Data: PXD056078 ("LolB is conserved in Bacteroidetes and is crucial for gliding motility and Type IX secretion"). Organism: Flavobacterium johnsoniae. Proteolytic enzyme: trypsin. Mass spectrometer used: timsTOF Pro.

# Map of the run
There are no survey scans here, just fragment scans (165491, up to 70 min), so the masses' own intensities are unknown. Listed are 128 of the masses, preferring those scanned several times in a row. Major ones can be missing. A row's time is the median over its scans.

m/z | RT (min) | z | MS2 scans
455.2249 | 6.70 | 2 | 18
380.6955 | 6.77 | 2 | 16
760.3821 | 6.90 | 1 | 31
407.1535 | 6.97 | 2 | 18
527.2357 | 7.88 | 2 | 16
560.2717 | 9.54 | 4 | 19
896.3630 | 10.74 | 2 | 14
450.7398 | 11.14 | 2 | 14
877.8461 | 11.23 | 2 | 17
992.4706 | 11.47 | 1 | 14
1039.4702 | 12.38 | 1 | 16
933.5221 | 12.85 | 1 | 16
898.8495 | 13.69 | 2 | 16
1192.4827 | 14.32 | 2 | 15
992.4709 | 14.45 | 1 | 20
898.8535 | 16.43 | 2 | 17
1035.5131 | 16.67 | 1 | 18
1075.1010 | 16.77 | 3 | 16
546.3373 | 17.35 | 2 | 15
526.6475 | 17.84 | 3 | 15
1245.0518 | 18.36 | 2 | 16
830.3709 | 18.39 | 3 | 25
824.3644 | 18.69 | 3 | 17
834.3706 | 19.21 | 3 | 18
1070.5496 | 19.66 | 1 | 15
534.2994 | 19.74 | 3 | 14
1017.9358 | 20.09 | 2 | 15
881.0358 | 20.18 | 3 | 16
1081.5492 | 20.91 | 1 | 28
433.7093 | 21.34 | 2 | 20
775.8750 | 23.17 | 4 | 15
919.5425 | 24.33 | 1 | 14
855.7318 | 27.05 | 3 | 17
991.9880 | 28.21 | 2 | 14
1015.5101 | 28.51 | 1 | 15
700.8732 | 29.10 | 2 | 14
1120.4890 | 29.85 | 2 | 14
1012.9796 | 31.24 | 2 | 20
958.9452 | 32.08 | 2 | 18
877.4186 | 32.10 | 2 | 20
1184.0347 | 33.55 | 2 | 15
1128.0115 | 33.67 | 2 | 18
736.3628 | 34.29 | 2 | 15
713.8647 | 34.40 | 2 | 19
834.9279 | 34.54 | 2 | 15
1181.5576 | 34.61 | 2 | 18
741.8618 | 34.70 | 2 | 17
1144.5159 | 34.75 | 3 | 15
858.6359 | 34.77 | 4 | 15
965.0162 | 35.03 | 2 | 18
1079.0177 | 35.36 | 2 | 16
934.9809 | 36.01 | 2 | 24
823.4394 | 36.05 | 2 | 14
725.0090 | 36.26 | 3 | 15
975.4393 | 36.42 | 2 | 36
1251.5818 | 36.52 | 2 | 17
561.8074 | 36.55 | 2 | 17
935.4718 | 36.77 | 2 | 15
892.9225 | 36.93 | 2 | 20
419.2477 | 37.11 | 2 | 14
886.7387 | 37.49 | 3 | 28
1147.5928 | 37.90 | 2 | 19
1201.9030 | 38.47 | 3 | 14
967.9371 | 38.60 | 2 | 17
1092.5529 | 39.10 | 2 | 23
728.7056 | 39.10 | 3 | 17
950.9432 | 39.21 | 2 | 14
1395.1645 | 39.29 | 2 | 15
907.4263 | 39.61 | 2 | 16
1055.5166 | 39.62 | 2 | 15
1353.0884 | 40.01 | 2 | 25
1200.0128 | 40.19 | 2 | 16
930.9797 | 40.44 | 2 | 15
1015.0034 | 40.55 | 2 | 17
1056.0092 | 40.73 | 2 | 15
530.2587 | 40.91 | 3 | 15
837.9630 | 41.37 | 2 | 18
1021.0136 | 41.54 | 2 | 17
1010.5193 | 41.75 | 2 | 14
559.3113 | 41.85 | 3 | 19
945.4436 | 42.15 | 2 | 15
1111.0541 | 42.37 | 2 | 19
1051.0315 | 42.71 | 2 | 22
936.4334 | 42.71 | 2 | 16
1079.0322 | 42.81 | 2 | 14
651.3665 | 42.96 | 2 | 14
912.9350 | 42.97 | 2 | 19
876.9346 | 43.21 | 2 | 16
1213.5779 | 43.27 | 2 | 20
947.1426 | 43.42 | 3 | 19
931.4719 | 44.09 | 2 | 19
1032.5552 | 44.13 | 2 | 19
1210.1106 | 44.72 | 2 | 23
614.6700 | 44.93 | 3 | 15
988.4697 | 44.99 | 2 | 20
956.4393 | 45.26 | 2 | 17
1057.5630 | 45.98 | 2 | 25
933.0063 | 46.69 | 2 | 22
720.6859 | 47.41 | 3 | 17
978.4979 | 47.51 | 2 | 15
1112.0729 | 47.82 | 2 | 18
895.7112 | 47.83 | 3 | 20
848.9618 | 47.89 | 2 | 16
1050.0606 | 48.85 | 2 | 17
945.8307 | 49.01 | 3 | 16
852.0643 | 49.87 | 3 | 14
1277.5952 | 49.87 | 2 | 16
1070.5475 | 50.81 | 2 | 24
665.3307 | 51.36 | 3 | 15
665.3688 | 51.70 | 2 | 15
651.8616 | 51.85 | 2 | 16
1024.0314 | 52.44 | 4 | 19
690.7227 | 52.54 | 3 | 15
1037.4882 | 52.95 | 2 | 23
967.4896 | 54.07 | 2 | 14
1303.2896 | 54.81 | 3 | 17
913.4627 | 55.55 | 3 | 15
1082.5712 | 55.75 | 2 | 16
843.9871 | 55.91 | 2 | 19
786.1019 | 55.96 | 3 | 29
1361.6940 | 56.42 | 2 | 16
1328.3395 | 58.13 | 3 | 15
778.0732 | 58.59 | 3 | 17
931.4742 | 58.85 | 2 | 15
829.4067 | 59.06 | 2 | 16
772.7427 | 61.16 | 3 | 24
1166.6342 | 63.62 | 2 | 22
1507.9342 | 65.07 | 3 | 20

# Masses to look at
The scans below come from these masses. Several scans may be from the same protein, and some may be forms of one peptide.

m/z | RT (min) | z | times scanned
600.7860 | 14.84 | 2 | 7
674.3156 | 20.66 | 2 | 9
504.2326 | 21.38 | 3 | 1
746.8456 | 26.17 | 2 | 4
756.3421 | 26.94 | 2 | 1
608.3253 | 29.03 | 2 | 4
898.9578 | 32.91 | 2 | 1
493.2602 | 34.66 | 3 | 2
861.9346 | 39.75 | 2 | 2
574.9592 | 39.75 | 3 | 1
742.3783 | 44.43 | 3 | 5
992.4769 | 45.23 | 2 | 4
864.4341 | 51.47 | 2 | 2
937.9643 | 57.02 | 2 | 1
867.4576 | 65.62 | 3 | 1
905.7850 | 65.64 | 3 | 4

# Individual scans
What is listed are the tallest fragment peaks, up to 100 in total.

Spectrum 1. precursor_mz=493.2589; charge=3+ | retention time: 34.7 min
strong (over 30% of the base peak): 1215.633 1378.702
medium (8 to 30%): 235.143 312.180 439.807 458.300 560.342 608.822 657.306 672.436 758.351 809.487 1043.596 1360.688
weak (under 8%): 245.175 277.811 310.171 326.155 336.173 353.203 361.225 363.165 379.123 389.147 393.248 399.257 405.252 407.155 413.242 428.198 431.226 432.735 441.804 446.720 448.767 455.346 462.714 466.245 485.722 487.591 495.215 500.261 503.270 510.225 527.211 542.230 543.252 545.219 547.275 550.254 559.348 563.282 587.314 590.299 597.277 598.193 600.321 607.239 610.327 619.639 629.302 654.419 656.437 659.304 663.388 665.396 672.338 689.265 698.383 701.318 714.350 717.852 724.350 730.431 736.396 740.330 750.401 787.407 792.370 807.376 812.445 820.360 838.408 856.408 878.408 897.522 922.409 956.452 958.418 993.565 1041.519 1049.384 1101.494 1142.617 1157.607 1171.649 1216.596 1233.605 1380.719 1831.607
Likeliest peptide: VYGDFSHLTPTIK [99%]
From: RagB/SusD domain protein (Fjoh_0404, A5FMX2)
Fragment assignments:
* 235.143 = a2
* 405.252 = y7^2
* 413.242 = LTPT internal
* 448.767 = y8^2
* 458.300 = y4
* 487.591 = precursor-NH3^3
* 550.254 = b10-H2O^2
* 559.348 = y5
* 654.419 = y6-H2O
* 672.436 = y6
* 809.487 = y7
* 1043.596 = y9
* 1215.633 = y11
* 1360.688 = y12-H2O
* 1378.702 = y12

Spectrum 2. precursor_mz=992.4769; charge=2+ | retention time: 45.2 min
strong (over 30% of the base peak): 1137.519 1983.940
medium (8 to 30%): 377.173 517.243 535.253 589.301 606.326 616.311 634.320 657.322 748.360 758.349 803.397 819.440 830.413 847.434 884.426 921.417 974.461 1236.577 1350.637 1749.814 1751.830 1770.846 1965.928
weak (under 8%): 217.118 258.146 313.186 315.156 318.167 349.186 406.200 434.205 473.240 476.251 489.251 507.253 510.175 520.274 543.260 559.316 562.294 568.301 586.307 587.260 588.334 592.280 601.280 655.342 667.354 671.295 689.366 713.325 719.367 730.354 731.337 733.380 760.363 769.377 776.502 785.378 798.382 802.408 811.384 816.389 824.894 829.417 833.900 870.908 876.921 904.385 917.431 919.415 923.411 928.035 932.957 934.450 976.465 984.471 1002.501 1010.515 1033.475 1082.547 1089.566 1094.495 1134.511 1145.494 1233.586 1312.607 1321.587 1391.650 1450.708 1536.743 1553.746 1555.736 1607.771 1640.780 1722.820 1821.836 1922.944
Likeliest peptide: GGVYGTVNVYGDFSHLTPT [99%]
From: RagB/SusD domain protein (Fjoh_0404, A5FMX2)
Fragment assignments:
* 217.118 = y2
* 258.146 = GTV internal
* 313.186 = VNV internal
* 318.167 = y3
* 434.205 = b5
* 476.251 = VNVY internal
* 517.243 = b6-H2O
* 535.253 = b6
* 568.301 = y5
* 606.326 = a7
* 616.311 = b7-H2O
* 634.320 = b7
* 655.342 = y6
* 730.354 = b8-H2O
* 731.337 = b8-NH3
* 748.360 = b8
* 802.408 = y7
* 819.440 = a9
* 824.894 = b16-H2O^2
* 829.417 = b9-H2O
* 830.413 = b9-NH3
* 833.900 = b16^2
* 847.434 = b9
* 876.921 = y16-H2O^2
* 884.426 = b17^2
* 917.431 = y8
* 932.957 = b18^2
* 974.461 = y9
* 1137.519 = y10
* 1236.577 = y11
* 1312.607 = b13-NH3
* 1350.637 = y12
* 1607.771 = y15
* 1749.814 = b17-H2O
* 1770.846 = y16
* 1983.940 = precursor

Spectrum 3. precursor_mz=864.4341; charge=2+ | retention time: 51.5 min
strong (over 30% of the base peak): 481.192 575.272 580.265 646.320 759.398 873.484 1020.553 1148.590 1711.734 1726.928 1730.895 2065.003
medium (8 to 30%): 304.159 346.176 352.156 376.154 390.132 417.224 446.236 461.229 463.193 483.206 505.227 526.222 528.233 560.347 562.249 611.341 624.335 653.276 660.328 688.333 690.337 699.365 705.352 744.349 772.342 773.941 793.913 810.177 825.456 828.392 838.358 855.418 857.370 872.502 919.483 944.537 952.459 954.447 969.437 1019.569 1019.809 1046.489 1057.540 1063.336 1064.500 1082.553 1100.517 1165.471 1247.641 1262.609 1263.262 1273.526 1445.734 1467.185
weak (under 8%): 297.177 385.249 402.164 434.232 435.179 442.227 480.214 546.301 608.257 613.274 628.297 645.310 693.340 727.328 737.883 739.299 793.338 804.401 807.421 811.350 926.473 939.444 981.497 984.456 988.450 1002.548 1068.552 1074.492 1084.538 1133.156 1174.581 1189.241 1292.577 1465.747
Likeliest peptide: TYSEVEFLLAEAAER [99%]
From: RagB/SusD domain protein (Fjoh_0404, A5FMX2)
Fragment assignments:
* 304.159 = y2
* 352.156 = b3
* 446.236 = y4
* 481.192 = b4
* 505.227 = EVEF internal
* 562.249 = b5-H2O
* 575.272 = y5
* 580.265 = b5
* 624.335 = y11^2
* 628.297 = y6-H2O
* 646.320 = y6
* 759.398 = y7
* 838.358 = b7-H2O
* 855.418 = precursor-H2O^2
* 969.437 = b8
* 1019.569 = y9
* 1082.553 = b9
* 1148.590 = y10
* 1247.641 = y11
* 1445.734 = y13-H2O

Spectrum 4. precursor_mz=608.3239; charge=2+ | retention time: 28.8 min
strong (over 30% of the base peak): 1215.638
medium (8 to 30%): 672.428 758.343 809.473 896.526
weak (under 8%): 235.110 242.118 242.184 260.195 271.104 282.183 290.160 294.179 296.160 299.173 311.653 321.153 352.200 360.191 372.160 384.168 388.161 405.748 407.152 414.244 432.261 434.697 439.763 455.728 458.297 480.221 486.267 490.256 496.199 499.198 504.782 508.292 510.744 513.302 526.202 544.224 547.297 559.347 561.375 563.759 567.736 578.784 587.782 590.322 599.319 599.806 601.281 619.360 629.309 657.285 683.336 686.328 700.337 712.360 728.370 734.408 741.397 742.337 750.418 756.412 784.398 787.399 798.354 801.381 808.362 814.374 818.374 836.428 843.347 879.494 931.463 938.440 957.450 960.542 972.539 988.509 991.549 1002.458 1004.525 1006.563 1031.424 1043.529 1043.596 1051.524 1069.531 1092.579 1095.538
Compared with scan 1, this peptide measures about 262.12 Da lighter. Shared peaks include scan 1's y4, y5, y6, y7 and y9.
Likeliest peptide: GDFSHLTPTIK [99%]
From: RagB/SusD domain protein (Fjoh_0404, A5FMX2)
Fragment assignments:
* 242.184 = y2-H2O
* 260.195 = y2
* 352.200 = HLT internal
* 407.152 = b4
* 439.763 = y8-H2O^2
* 458.297 = y4
* 513.302 = y9-H2O^2
* 526.202 = b5-H2O
* 544.224 = b5
* 559.347 = y5
* 599.319 = precursor-H2O^2
* 599.806 = precursor-NH3^2
* 672.428 = y6
* 758.343 = b7
* 809.473 = y7
* 879.494 = y8-NH3
* 896.526 = y8
* 938.440 = b9-H2O
* 1043.596 = y9
* 1051.524 = b10-H2O
* 1069.531 = b10
* 1215.638 = precursor

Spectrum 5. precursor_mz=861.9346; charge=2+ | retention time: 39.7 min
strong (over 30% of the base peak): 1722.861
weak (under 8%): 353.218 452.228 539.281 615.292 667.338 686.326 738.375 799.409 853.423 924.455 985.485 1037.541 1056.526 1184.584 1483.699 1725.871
Likeliest peptide: (pyro)-QKIGEQAWIAYYNR [99%]
From: RagB/SusD domain protein (Fjoh_0404, A5FMX2)
Fragment assignments:
* 353.218 = b3
* 452.228 = y3
* 539.281 = b5
* 615.292 = y4
* 667.338 = b6
* 686.326 = y5
* 738.375 = b7
* 799.409 = y6
* 853.423 = precursor-NH3^2
* 924.455 = b8
* 985.485 = y7
* 1037.541 = b9
* 1056.526 = y8
* 1184.584 = y9
* 1722.861 = precursor

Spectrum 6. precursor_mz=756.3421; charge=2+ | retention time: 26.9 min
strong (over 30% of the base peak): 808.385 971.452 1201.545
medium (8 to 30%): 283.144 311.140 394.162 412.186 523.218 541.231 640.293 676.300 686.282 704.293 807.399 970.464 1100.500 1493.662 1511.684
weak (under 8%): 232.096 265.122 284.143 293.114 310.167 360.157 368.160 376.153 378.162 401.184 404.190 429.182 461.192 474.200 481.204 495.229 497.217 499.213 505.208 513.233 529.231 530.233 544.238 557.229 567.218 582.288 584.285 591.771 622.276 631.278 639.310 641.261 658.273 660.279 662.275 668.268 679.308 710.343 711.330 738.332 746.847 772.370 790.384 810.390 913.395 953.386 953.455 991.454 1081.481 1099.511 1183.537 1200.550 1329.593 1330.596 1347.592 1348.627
Likeliest peptide: YFTEYPAGSGQ(deam)YK [60%]
From: RagB/SusD domain protein (Fjoh_0404, A5FMX2), if the peptide is right
Fragment assignments:
* 283.144 = a2
* 293.114 = EY internal
* 311.140 = b2
* 376.153 = TEY-H2O internal
* 394.162 = TEY internal
* 412.186 = b3
* 499.213 = PAGSGQ(deam) internal
* 513.233 = a4
* 523.218 = b4-H2O
* 541.231 = b4
* 622.276 = y6-H2O
* 640.293 = y6
* 676.300 = a5
* 686.282 = b5-H2O
* 704.293 = b5
* 711.330 = y7
* 790.384 = y8-H2O
* 808.385 = y8
* 953.455 = y9-H2O
* 971.452 = y9
* 1100.500 = y10
* 1183.537 = y11-H2O
* 1201.545 = y11
* 1330.596 = y12-H2O
* 1348.627 = y12

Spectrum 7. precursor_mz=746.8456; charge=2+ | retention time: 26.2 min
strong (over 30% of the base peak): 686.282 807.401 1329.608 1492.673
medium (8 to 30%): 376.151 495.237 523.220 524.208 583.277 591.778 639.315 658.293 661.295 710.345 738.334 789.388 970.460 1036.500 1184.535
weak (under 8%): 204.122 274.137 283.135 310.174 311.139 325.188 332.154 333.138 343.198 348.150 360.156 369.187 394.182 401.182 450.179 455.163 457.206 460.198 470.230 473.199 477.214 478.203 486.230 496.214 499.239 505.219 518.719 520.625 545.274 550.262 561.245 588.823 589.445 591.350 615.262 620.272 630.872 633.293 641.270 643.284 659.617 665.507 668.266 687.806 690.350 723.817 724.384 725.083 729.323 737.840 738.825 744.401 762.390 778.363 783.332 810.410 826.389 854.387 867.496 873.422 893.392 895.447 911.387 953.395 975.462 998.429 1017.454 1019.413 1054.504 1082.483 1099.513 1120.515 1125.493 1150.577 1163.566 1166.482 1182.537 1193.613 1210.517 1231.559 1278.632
Likeliest peptide: YFT(-h2o)EYPAGSGQYK [90%]
From: RagB/SusD domain protein (Fjoh_0404, A5FMX2)
Fragment assignments:
* 310.174 = y2
* 311.139 = b2
* 360.156 = FT(-h2o)E internal
* 376.151 = T(-h2o)EY internal
* 394.182 = b3
* 477.214 = y9-NH3^2
* 523.220 = b4
* 550.262 = y10^2
* 591.778 = y11^2
* 639.315 = y6
* 668.266 = b5-H2O
* 686.282 = b5
* 710.345 = y7
* 737.840 = precursor-H2O^2
* 738.334 = precursor-NH3^2
* 783.332 = b6
* 789.388 = y8-H2O
* 807.401 = y8
* 854.387 = b7
* 893.392 = b8-H2O
* 911.387 = b8
* 970.460 = y9
* 998.429 = b9
* 1082.483 = y10-NH3
* 1099.513 = y10
* 1166.482 = b11-NH3
* 1182.537 = y11
* 1329.608 = y12
* 1492.673 = precursor

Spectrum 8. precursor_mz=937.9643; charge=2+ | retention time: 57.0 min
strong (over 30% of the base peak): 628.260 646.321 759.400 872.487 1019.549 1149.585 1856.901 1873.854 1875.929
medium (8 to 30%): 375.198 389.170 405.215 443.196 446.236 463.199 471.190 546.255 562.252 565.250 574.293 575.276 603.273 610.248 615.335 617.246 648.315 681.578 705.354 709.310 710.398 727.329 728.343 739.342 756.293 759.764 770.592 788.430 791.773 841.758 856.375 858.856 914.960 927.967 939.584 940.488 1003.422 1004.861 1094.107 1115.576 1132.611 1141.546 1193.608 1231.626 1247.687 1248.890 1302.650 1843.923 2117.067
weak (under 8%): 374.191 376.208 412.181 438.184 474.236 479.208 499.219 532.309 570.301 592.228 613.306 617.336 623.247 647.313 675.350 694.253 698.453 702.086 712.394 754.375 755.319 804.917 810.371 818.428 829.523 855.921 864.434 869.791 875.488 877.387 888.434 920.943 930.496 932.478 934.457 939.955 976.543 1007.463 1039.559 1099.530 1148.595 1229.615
Compared with scan 3, the neutral mass is about 147.06 Da heavier. Recurring here: that scan's y4, y5, y6, y7, y9 and y10. Shifted by that mass: scan 3's b3 to 499.219 (b4 here), b4 to 628.260 (b5 here), b5 to 727.329 (b6 here), b9 to 1229.615 (b10 here).
Likeliest peptide: FTYSEVEFLLAEAAER [99%]
From: RagB/SusD domain protein (Fjoh_0404, A5FMX2)
Fragment assignments:
* 375.198 = y3
* 412.181 = b3
* 446.236 = y4
* 499.219 = b4
* 575.276 = y5
* 610.248 = b5-H2O
* 615.335 = y11-H2O^2
* 628.260 = b5
* 646.321 = y6
* 709.310 = b6-H2O
* 727.329 = b6
* 759.400 = y7
* 855.921 = y15-NH3^2
* 856.375 = b7
* 864.434 = y15^2
* 872.487 = y8
* 1003.422 = b8
* 1019.549 = y9
* 1148.595 = y10
* 1229.615 = b10
* 1247.687 = y11

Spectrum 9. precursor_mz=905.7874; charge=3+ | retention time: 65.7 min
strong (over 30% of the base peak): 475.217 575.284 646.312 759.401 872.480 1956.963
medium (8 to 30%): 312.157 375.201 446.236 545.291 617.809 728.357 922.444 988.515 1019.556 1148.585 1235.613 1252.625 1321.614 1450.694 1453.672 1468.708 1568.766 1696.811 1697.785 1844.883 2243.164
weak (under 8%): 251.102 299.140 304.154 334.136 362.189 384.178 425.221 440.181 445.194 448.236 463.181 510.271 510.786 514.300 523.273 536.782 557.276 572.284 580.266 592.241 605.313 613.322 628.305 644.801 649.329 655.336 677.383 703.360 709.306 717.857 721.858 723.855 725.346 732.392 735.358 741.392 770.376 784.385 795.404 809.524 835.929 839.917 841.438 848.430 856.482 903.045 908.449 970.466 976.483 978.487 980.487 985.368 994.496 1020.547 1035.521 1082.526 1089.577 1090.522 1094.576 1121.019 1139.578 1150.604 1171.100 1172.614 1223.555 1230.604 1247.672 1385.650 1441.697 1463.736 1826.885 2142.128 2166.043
Compared with scan 8, the neutral mass is about 840.43 Da heavier. Recurring here: that scan's y4, y5, y6, y7, y8, y9, y10 and y11. Shifted by that mass: that scan's b3 to 1252.625 (b11 here), b5 to 1468.708 (b13 here), b7 to 1696.811 (b15 here).
Likeliest peptide: DPVYPGVLFTYSEVEFLLAEAAER [98%]
From: RagB/SusD domain protein (Fjoh_0404, A5FMX2)
Fragment assignments:
* 251.102 = YS internal
* 312.157 = b3
* 375.201 = y3
* 445.194 = SEVE internal
* 446.236 = y4
* 475.217 = b4
* 510.271 = y9^2
* 514.300 = PGVLF internal
* 557.276 = y5-H2O
* 575.284 = y5
* 628.305 = y6-H2O
* 646.312 = y6
* 723.855 = y13-NH3^2
* 728.357 = b7
* 741.392 = y7-H2O
* 759.401 = y7
* 841.438 = b8
* 872.480 = y8
* 988.515 = b9
* 994.496 = y17^2
* 1019.556 = y9
* 1035.521 = y18-NH3^2
* 1089.577 = b10
* 1148.585 = y10
* 1247.672 = y11
* 1252.625 = b11
* 1450.694 = b13-H2O
* 1463.736 = y13
* 1468.708 = b13
* 1696.811 = b15
* 1956.963 = b17

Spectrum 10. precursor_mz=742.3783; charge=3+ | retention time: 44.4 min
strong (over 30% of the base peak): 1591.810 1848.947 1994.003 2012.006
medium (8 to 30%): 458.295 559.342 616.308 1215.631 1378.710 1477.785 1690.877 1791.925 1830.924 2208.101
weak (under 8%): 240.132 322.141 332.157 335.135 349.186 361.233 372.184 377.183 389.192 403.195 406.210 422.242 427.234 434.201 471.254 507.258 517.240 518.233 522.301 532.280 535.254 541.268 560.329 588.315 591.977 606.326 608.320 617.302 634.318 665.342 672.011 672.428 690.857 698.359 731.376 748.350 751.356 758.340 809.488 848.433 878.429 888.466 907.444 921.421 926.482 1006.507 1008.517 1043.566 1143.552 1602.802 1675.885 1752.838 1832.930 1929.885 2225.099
Against scan 2, this peptide measures about 241.17 Da heavier. Shared peaks include that scan's b5, b6, b7 and b8. Moved by the same mass: scan 2's y2 to 458.295 (y4 here), y3 to 559.342 (y5 here), y5 to 809.488 (y7 here), y9 to 1215.631 (y11 here), y10 to 1378.710 (y12 here).
Likeliest peptide: GGVYGTVNVYGDFSHLTPTIK [99%]
From: RagB/SusD domain protein (Fjoh_0404, A5FMX2)
Fragment assignments:
* 322.141 = YGT internal
* 349.186 = a4
* 372.184 = GTVN internal
* 377.183 = b4
* 406.210 = a5
* 434.201 = b5
* 458.295 = y4
* 507.258 = a6
* 517.240 = b6-H2O
* 522.301 = y9^2
* 535.254 = b6
* 559.342 = y5
* 606.326 = a7
* 608.320 = y11^2
* 616.308 = b7-H2O
* 634.318 = b7
* 672.428 = y6
* 748.350 = b8
* 809.488 = y7
* 1006.507 = y18^2
* 1215.631 = y11
* 1378.710 = y12
* 1477.785 = y13
* 1591.810 = y14
* 1690.877 = y15
* 1791.925 = y16
* 1830.924 = y17-H2O
* 1848.947 = y17
* 1994.003 = y18-H2O
* 2012.006 = y18

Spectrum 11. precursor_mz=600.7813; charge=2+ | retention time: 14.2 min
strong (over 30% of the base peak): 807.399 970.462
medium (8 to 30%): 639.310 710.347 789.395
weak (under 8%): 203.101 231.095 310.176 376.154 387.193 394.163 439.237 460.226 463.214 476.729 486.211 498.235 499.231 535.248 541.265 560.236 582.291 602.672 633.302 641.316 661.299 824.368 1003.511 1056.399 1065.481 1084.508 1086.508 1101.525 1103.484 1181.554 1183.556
Against scan 7, this peptide measures about 292.13 Da lighter. Shared peaks include scan 7's y2, y6, y7, y8 and y9. Shifted by that mass: that scan's b4 to 231.095 (b2 here), b5 to 394.163 (b3 here).
Likeliest peptide: TEYPAGSGQYK [99%]
From: RagB/SusD domain protein (Fjoh_0404, A5FMX2)
Fragment assignments:
* 203.101 = a2
* 231.095 = b2
* 310.176 = y2
* 376.154 = b3-H2O
* 394.163 = b3
* 476.729 = y9-H2O^2
* 582.291 = y5
* 639.310 = y6
* 710.347 = y7
* 789.395 = y8-H2O
* 807.399 = y8
* 970.462 = y9

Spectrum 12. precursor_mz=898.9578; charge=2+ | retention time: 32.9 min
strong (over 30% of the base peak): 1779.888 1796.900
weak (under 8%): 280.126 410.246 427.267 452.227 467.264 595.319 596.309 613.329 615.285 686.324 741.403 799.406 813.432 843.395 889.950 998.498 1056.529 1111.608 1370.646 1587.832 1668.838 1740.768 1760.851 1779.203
Compared with scan 5, the neutral mass is about 74.05 Da heavier. Shared peaks include that scan's y3, y4, y5, y6 and y8. Shifted by that mass: that scan's b3 to 427.267, b5 to 613.329, b8 to 998.498, b9 to 1111.608.
Likeliest peptide: QK(cam)IGEQAWIAYYNR [65%] / (cam)-QKIGEQAWIAYYNR [5%]
From: RagB/SusD domain protein (Fjoh_0404, A5FMX2), if the peptide is right
Fragment assignments for the leading candidate:
* 410.246 = b3-NH3
* 427.267 = b3
* 452.227 = y3
* 467.264 = b4-NH3
* 595.319 = b5-H2O
* 596.309 = b5-NH3
* 613.329 = b5
* 615.285 = y4
* 686.324 = y5
* 741.403 = b6
* 799.406 = y6
* 889.950 = precursor-H2O^2
* 998.498 = b8
* 1056.529 = y8
* 1111.608 = b9
* 1370.646 = y11
* 1668.838 = y13
* 1796.900 = precursor

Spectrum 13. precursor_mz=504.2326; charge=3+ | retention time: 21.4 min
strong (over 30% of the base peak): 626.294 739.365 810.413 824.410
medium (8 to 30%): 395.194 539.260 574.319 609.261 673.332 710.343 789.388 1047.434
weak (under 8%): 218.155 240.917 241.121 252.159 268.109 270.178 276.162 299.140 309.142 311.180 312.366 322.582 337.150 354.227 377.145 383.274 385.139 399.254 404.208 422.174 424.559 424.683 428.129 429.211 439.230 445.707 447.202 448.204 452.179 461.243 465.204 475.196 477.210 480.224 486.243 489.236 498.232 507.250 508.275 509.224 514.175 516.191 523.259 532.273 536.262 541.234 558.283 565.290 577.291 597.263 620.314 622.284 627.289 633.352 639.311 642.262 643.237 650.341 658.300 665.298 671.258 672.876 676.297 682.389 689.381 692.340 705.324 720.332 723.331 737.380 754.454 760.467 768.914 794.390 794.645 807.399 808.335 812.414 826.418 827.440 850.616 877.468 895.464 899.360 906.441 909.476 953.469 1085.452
Compared with scan 7, this peptide measures about 18.00 Da heavier. Recurring here: scan 7's y6, y7 and y8.
Likeliest peptide: YFTEYPAGSGQYK [90%]
From: RagB/SusD domain protein (Fjoh_0404, A5FMX2)
Fragment assignments:
* 395.194 = y8-H2O^2
* 404.208 = y8^2
* 498.232 = precursor-H2O^3
* 541.234 = b4
* 622.284 = y6-NH3
* 639.311 = y6
* 665.298 = y12-H2O^2
* 692.340 = y7-H2O
* 710.343 = y7
* 789.388 = y8-H2O
* 807.399 = y8

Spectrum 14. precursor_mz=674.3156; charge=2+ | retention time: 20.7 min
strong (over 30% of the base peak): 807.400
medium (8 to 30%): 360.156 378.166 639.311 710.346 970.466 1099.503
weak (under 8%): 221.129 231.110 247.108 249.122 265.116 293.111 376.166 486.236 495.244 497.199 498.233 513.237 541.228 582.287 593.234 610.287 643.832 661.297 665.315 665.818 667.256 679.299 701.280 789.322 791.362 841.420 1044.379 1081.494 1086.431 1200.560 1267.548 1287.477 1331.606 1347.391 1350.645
Against scan 11, this peptide measures about 147.07 Da heavier. The peaks in common include scan 11's y5, y6, y7, y8 and y9. Shifted by that mass: that scan's b2 to 378.166 (b3 here), b3 to 541.228 (b4 here).
Likeliest peptide: FTEYPAGSGQYK [99%]
From: RagB/SusD domain protein (Fjoh_0404, A5FMX2)
Fragment assignments:
* 221.129 = a2
* 231.110 = b2-H2O
* 249.122 = b2
* 265.116 = EY-CO internal
* 293.111 = EY internal
* 360.156 = b3-H2O
* 378.166 = b3
* 498.233 = PAGSGQ internal
* 513.237 = a4
* 541.228 = b4
* 582.287 = y5
* 639.311 = y6
* 665.315 = precursor-H2O^2
* 710.346 = y7
* 807.400 = y8
* 970.466 = y9
* 1081.494 = y10-H2O
* 1099.503 = y10
* 1200.560 = y11

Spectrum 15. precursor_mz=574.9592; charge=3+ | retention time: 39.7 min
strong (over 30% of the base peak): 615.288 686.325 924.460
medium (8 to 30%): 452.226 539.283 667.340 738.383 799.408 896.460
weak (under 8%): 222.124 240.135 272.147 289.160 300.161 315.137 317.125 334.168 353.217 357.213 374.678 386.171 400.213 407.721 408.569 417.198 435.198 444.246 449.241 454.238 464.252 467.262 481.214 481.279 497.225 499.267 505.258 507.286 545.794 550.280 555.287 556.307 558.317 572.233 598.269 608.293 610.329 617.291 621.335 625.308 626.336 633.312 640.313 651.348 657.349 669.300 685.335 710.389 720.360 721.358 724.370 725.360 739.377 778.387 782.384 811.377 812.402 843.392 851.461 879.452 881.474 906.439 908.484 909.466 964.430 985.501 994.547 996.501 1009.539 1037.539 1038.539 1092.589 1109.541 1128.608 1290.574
The same neutral mass as scan 5, in a different charge state and at about the same time. Shared peaks include that scan's b7, b8, b9, y3, y4, y5, y6 and y7.
Likeliest peptide: (pyro)-QKIGEQAWIAYYNR [99%]
From: RagB/SusD domain protein (Fjoh_0404, A5FMX2)
Fragment assignments:
* 222.124 = b2-H2O
* 240.135 = b2
* 289.160 = y2
* 334.168 = b6^2
* 353.217 = b3
* 400.213 = y6^2
* 435.198 = y3-NH3
* 452.226 = y3
* 499.267 = QAWI internal
* 539.283 = b5
* 545.794 = b10-H2O^2
* 598.269 = y4-NH3
* 615.288 = y4
* 667.340 = b6
* 669.300 = y5-NH3
* 686.325 = y5
* 720.360 = b7-H2O
* 721.358 = b7-NH3
* 738.383 = b7
* 782.384 = y6-NH3
* 799.408 = y6
* 896.460 = a8
* 906.439 = b8-H2O
* 924.460 = b8
* 985.501 = y7
* 1009.539 = a9
* 1037.539 = b9

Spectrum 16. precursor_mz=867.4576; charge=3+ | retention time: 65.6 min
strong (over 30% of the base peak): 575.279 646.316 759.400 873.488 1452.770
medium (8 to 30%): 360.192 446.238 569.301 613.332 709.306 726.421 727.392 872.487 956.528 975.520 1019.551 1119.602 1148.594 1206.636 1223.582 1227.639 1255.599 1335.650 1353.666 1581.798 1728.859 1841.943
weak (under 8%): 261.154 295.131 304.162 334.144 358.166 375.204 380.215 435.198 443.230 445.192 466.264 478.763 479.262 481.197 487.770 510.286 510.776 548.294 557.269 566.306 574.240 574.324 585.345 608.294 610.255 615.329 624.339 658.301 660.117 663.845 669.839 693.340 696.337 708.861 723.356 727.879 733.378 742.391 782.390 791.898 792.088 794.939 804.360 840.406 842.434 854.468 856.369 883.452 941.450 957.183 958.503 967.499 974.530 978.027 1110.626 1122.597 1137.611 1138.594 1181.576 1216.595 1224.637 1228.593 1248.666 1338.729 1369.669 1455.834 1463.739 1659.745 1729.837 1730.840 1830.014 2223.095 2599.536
Compared with scan 9, this peptide measures about 114.99 Da lighter. The peaks in common include scan 9's y4, y5, y6, y7, y8, y9, y10 and y13. Moved by the same mass: scan 9's b11 to 1137.611 (b10 here), b15 to 1581.798 (b14 here), b17 to 1841.943 (b16 here).
Likeliest peptide: PVYPGVLFTYSEVEFLLAEAAER [90%]
From: RagB/SusD domain protein (Fjoh_0404, A5FMX2)
Fragment assignments:
* 304.162 = y2
* 358.166 = y3-NH3
* 360.192 = b3
* 375.204 = y3
* 445.192 = SEVE internal
* 446.238 = y4
* 481.197 = TYSE internal
* 510.286 = y9^2
* 557.269 = y5-H2O
* 575.279 = y5
* 613.332 = b6
* 615.329 = y11-H2O^2
* 624.339 = y11^2
* 646.316 = y6
* 726.421 = b7
* 759.400 = y7
* 854.468 = y8-H2O
* 872.487 = y8
* 873.488 = b8
* 956.528 = b9-H2O
* 974.530 = b9
* 1019.551 = y9
* 1119.602 = b10-H2O
* 1137.611 = b10
* 1148.594 = y10
* 1206.636 = b11-H2O
* 1224.637 = b11
* 1335.650 = b12-H2O
* 1353.666 = b12
* 1463.739 = y13
* 1581.798 = b14
* 1728.859 = b15
* 1841.943 = b16

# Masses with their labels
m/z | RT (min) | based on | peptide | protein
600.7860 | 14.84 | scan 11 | TEYPAGSGQYK | RagB/SusD domain protein (A5FMX2)
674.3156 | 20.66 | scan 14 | FTEYPAGSGQYK | RagB/SusD domain protein (A5FMX2)
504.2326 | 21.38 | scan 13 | YFTEYPAGSGQYK | RagB/SusD domain protein (A5FMX2)
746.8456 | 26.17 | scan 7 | YFT(-h2o)EYPAGSGQYK | RagB/SusD domain protein (A5FMX2)
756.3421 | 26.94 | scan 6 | YFTEYPAGSGQ(deam)YK (uncertain) | RagB/SusD domain protein (A5FMX2), if the peptide is right
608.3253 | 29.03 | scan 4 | GDFSHLTPTIK | RagB/SusD domain protein (A5FMX2)
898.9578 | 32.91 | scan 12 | QK(cam)IGEQAWIAYYNR (uncertain) | RagB/SusD domain protein (A5FMX2), if the peptide is right
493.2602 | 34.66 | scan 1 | VYGDFSHLTPTIK | RagB/SusD domain protein (A5FMX2)
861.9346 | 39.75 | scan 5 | (pyro)-QKIGEQAWIAYYNR | RagB/SusD domain protein (A5FMX2)
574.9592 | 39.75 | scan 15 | (pyro)-QKIGEQAWIAYYNR | RagB/SusD domain protein (A5FMX2)
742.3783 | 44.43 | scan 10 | GGVYGTVNVYGDFSHLTPTIK | RagB/SusD domain protein (A5FMX2)
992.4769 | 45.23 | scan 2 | GGVYGTVNVYGDFSHLTPT | RagB/SusD domain protein (A5FMX2)
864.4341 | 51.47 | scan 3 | TYSEVEFLLAEAAER | RagB/SusD domain protein (A5FMX2)
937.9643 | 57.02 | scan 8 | FTYSEVEFLLAEAAER | RagB/SusD domain protein (A5FMX2)
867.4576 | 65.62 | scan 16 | PVYPGVLFTYSEVEFLLAEAAER | RagB/SusD domain protein (A5FMX2)
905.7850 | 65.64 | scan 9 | DPVYPGVLFTYSEVEFLLAEAAER | RagB/SusD domain protein (A5FMX2)

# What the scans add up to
- Scans 1, 2, 3, 4, 5, 7, 8, 9, 10, 11, 13, 14, 15 and 16: 12 peptides of RagB/SusD domain protein (Fjoh_0404, A5FMX2). These scans cover residues 300-357 and 407-420 of its 488 residues. Scans 6 and 12 may belong here too.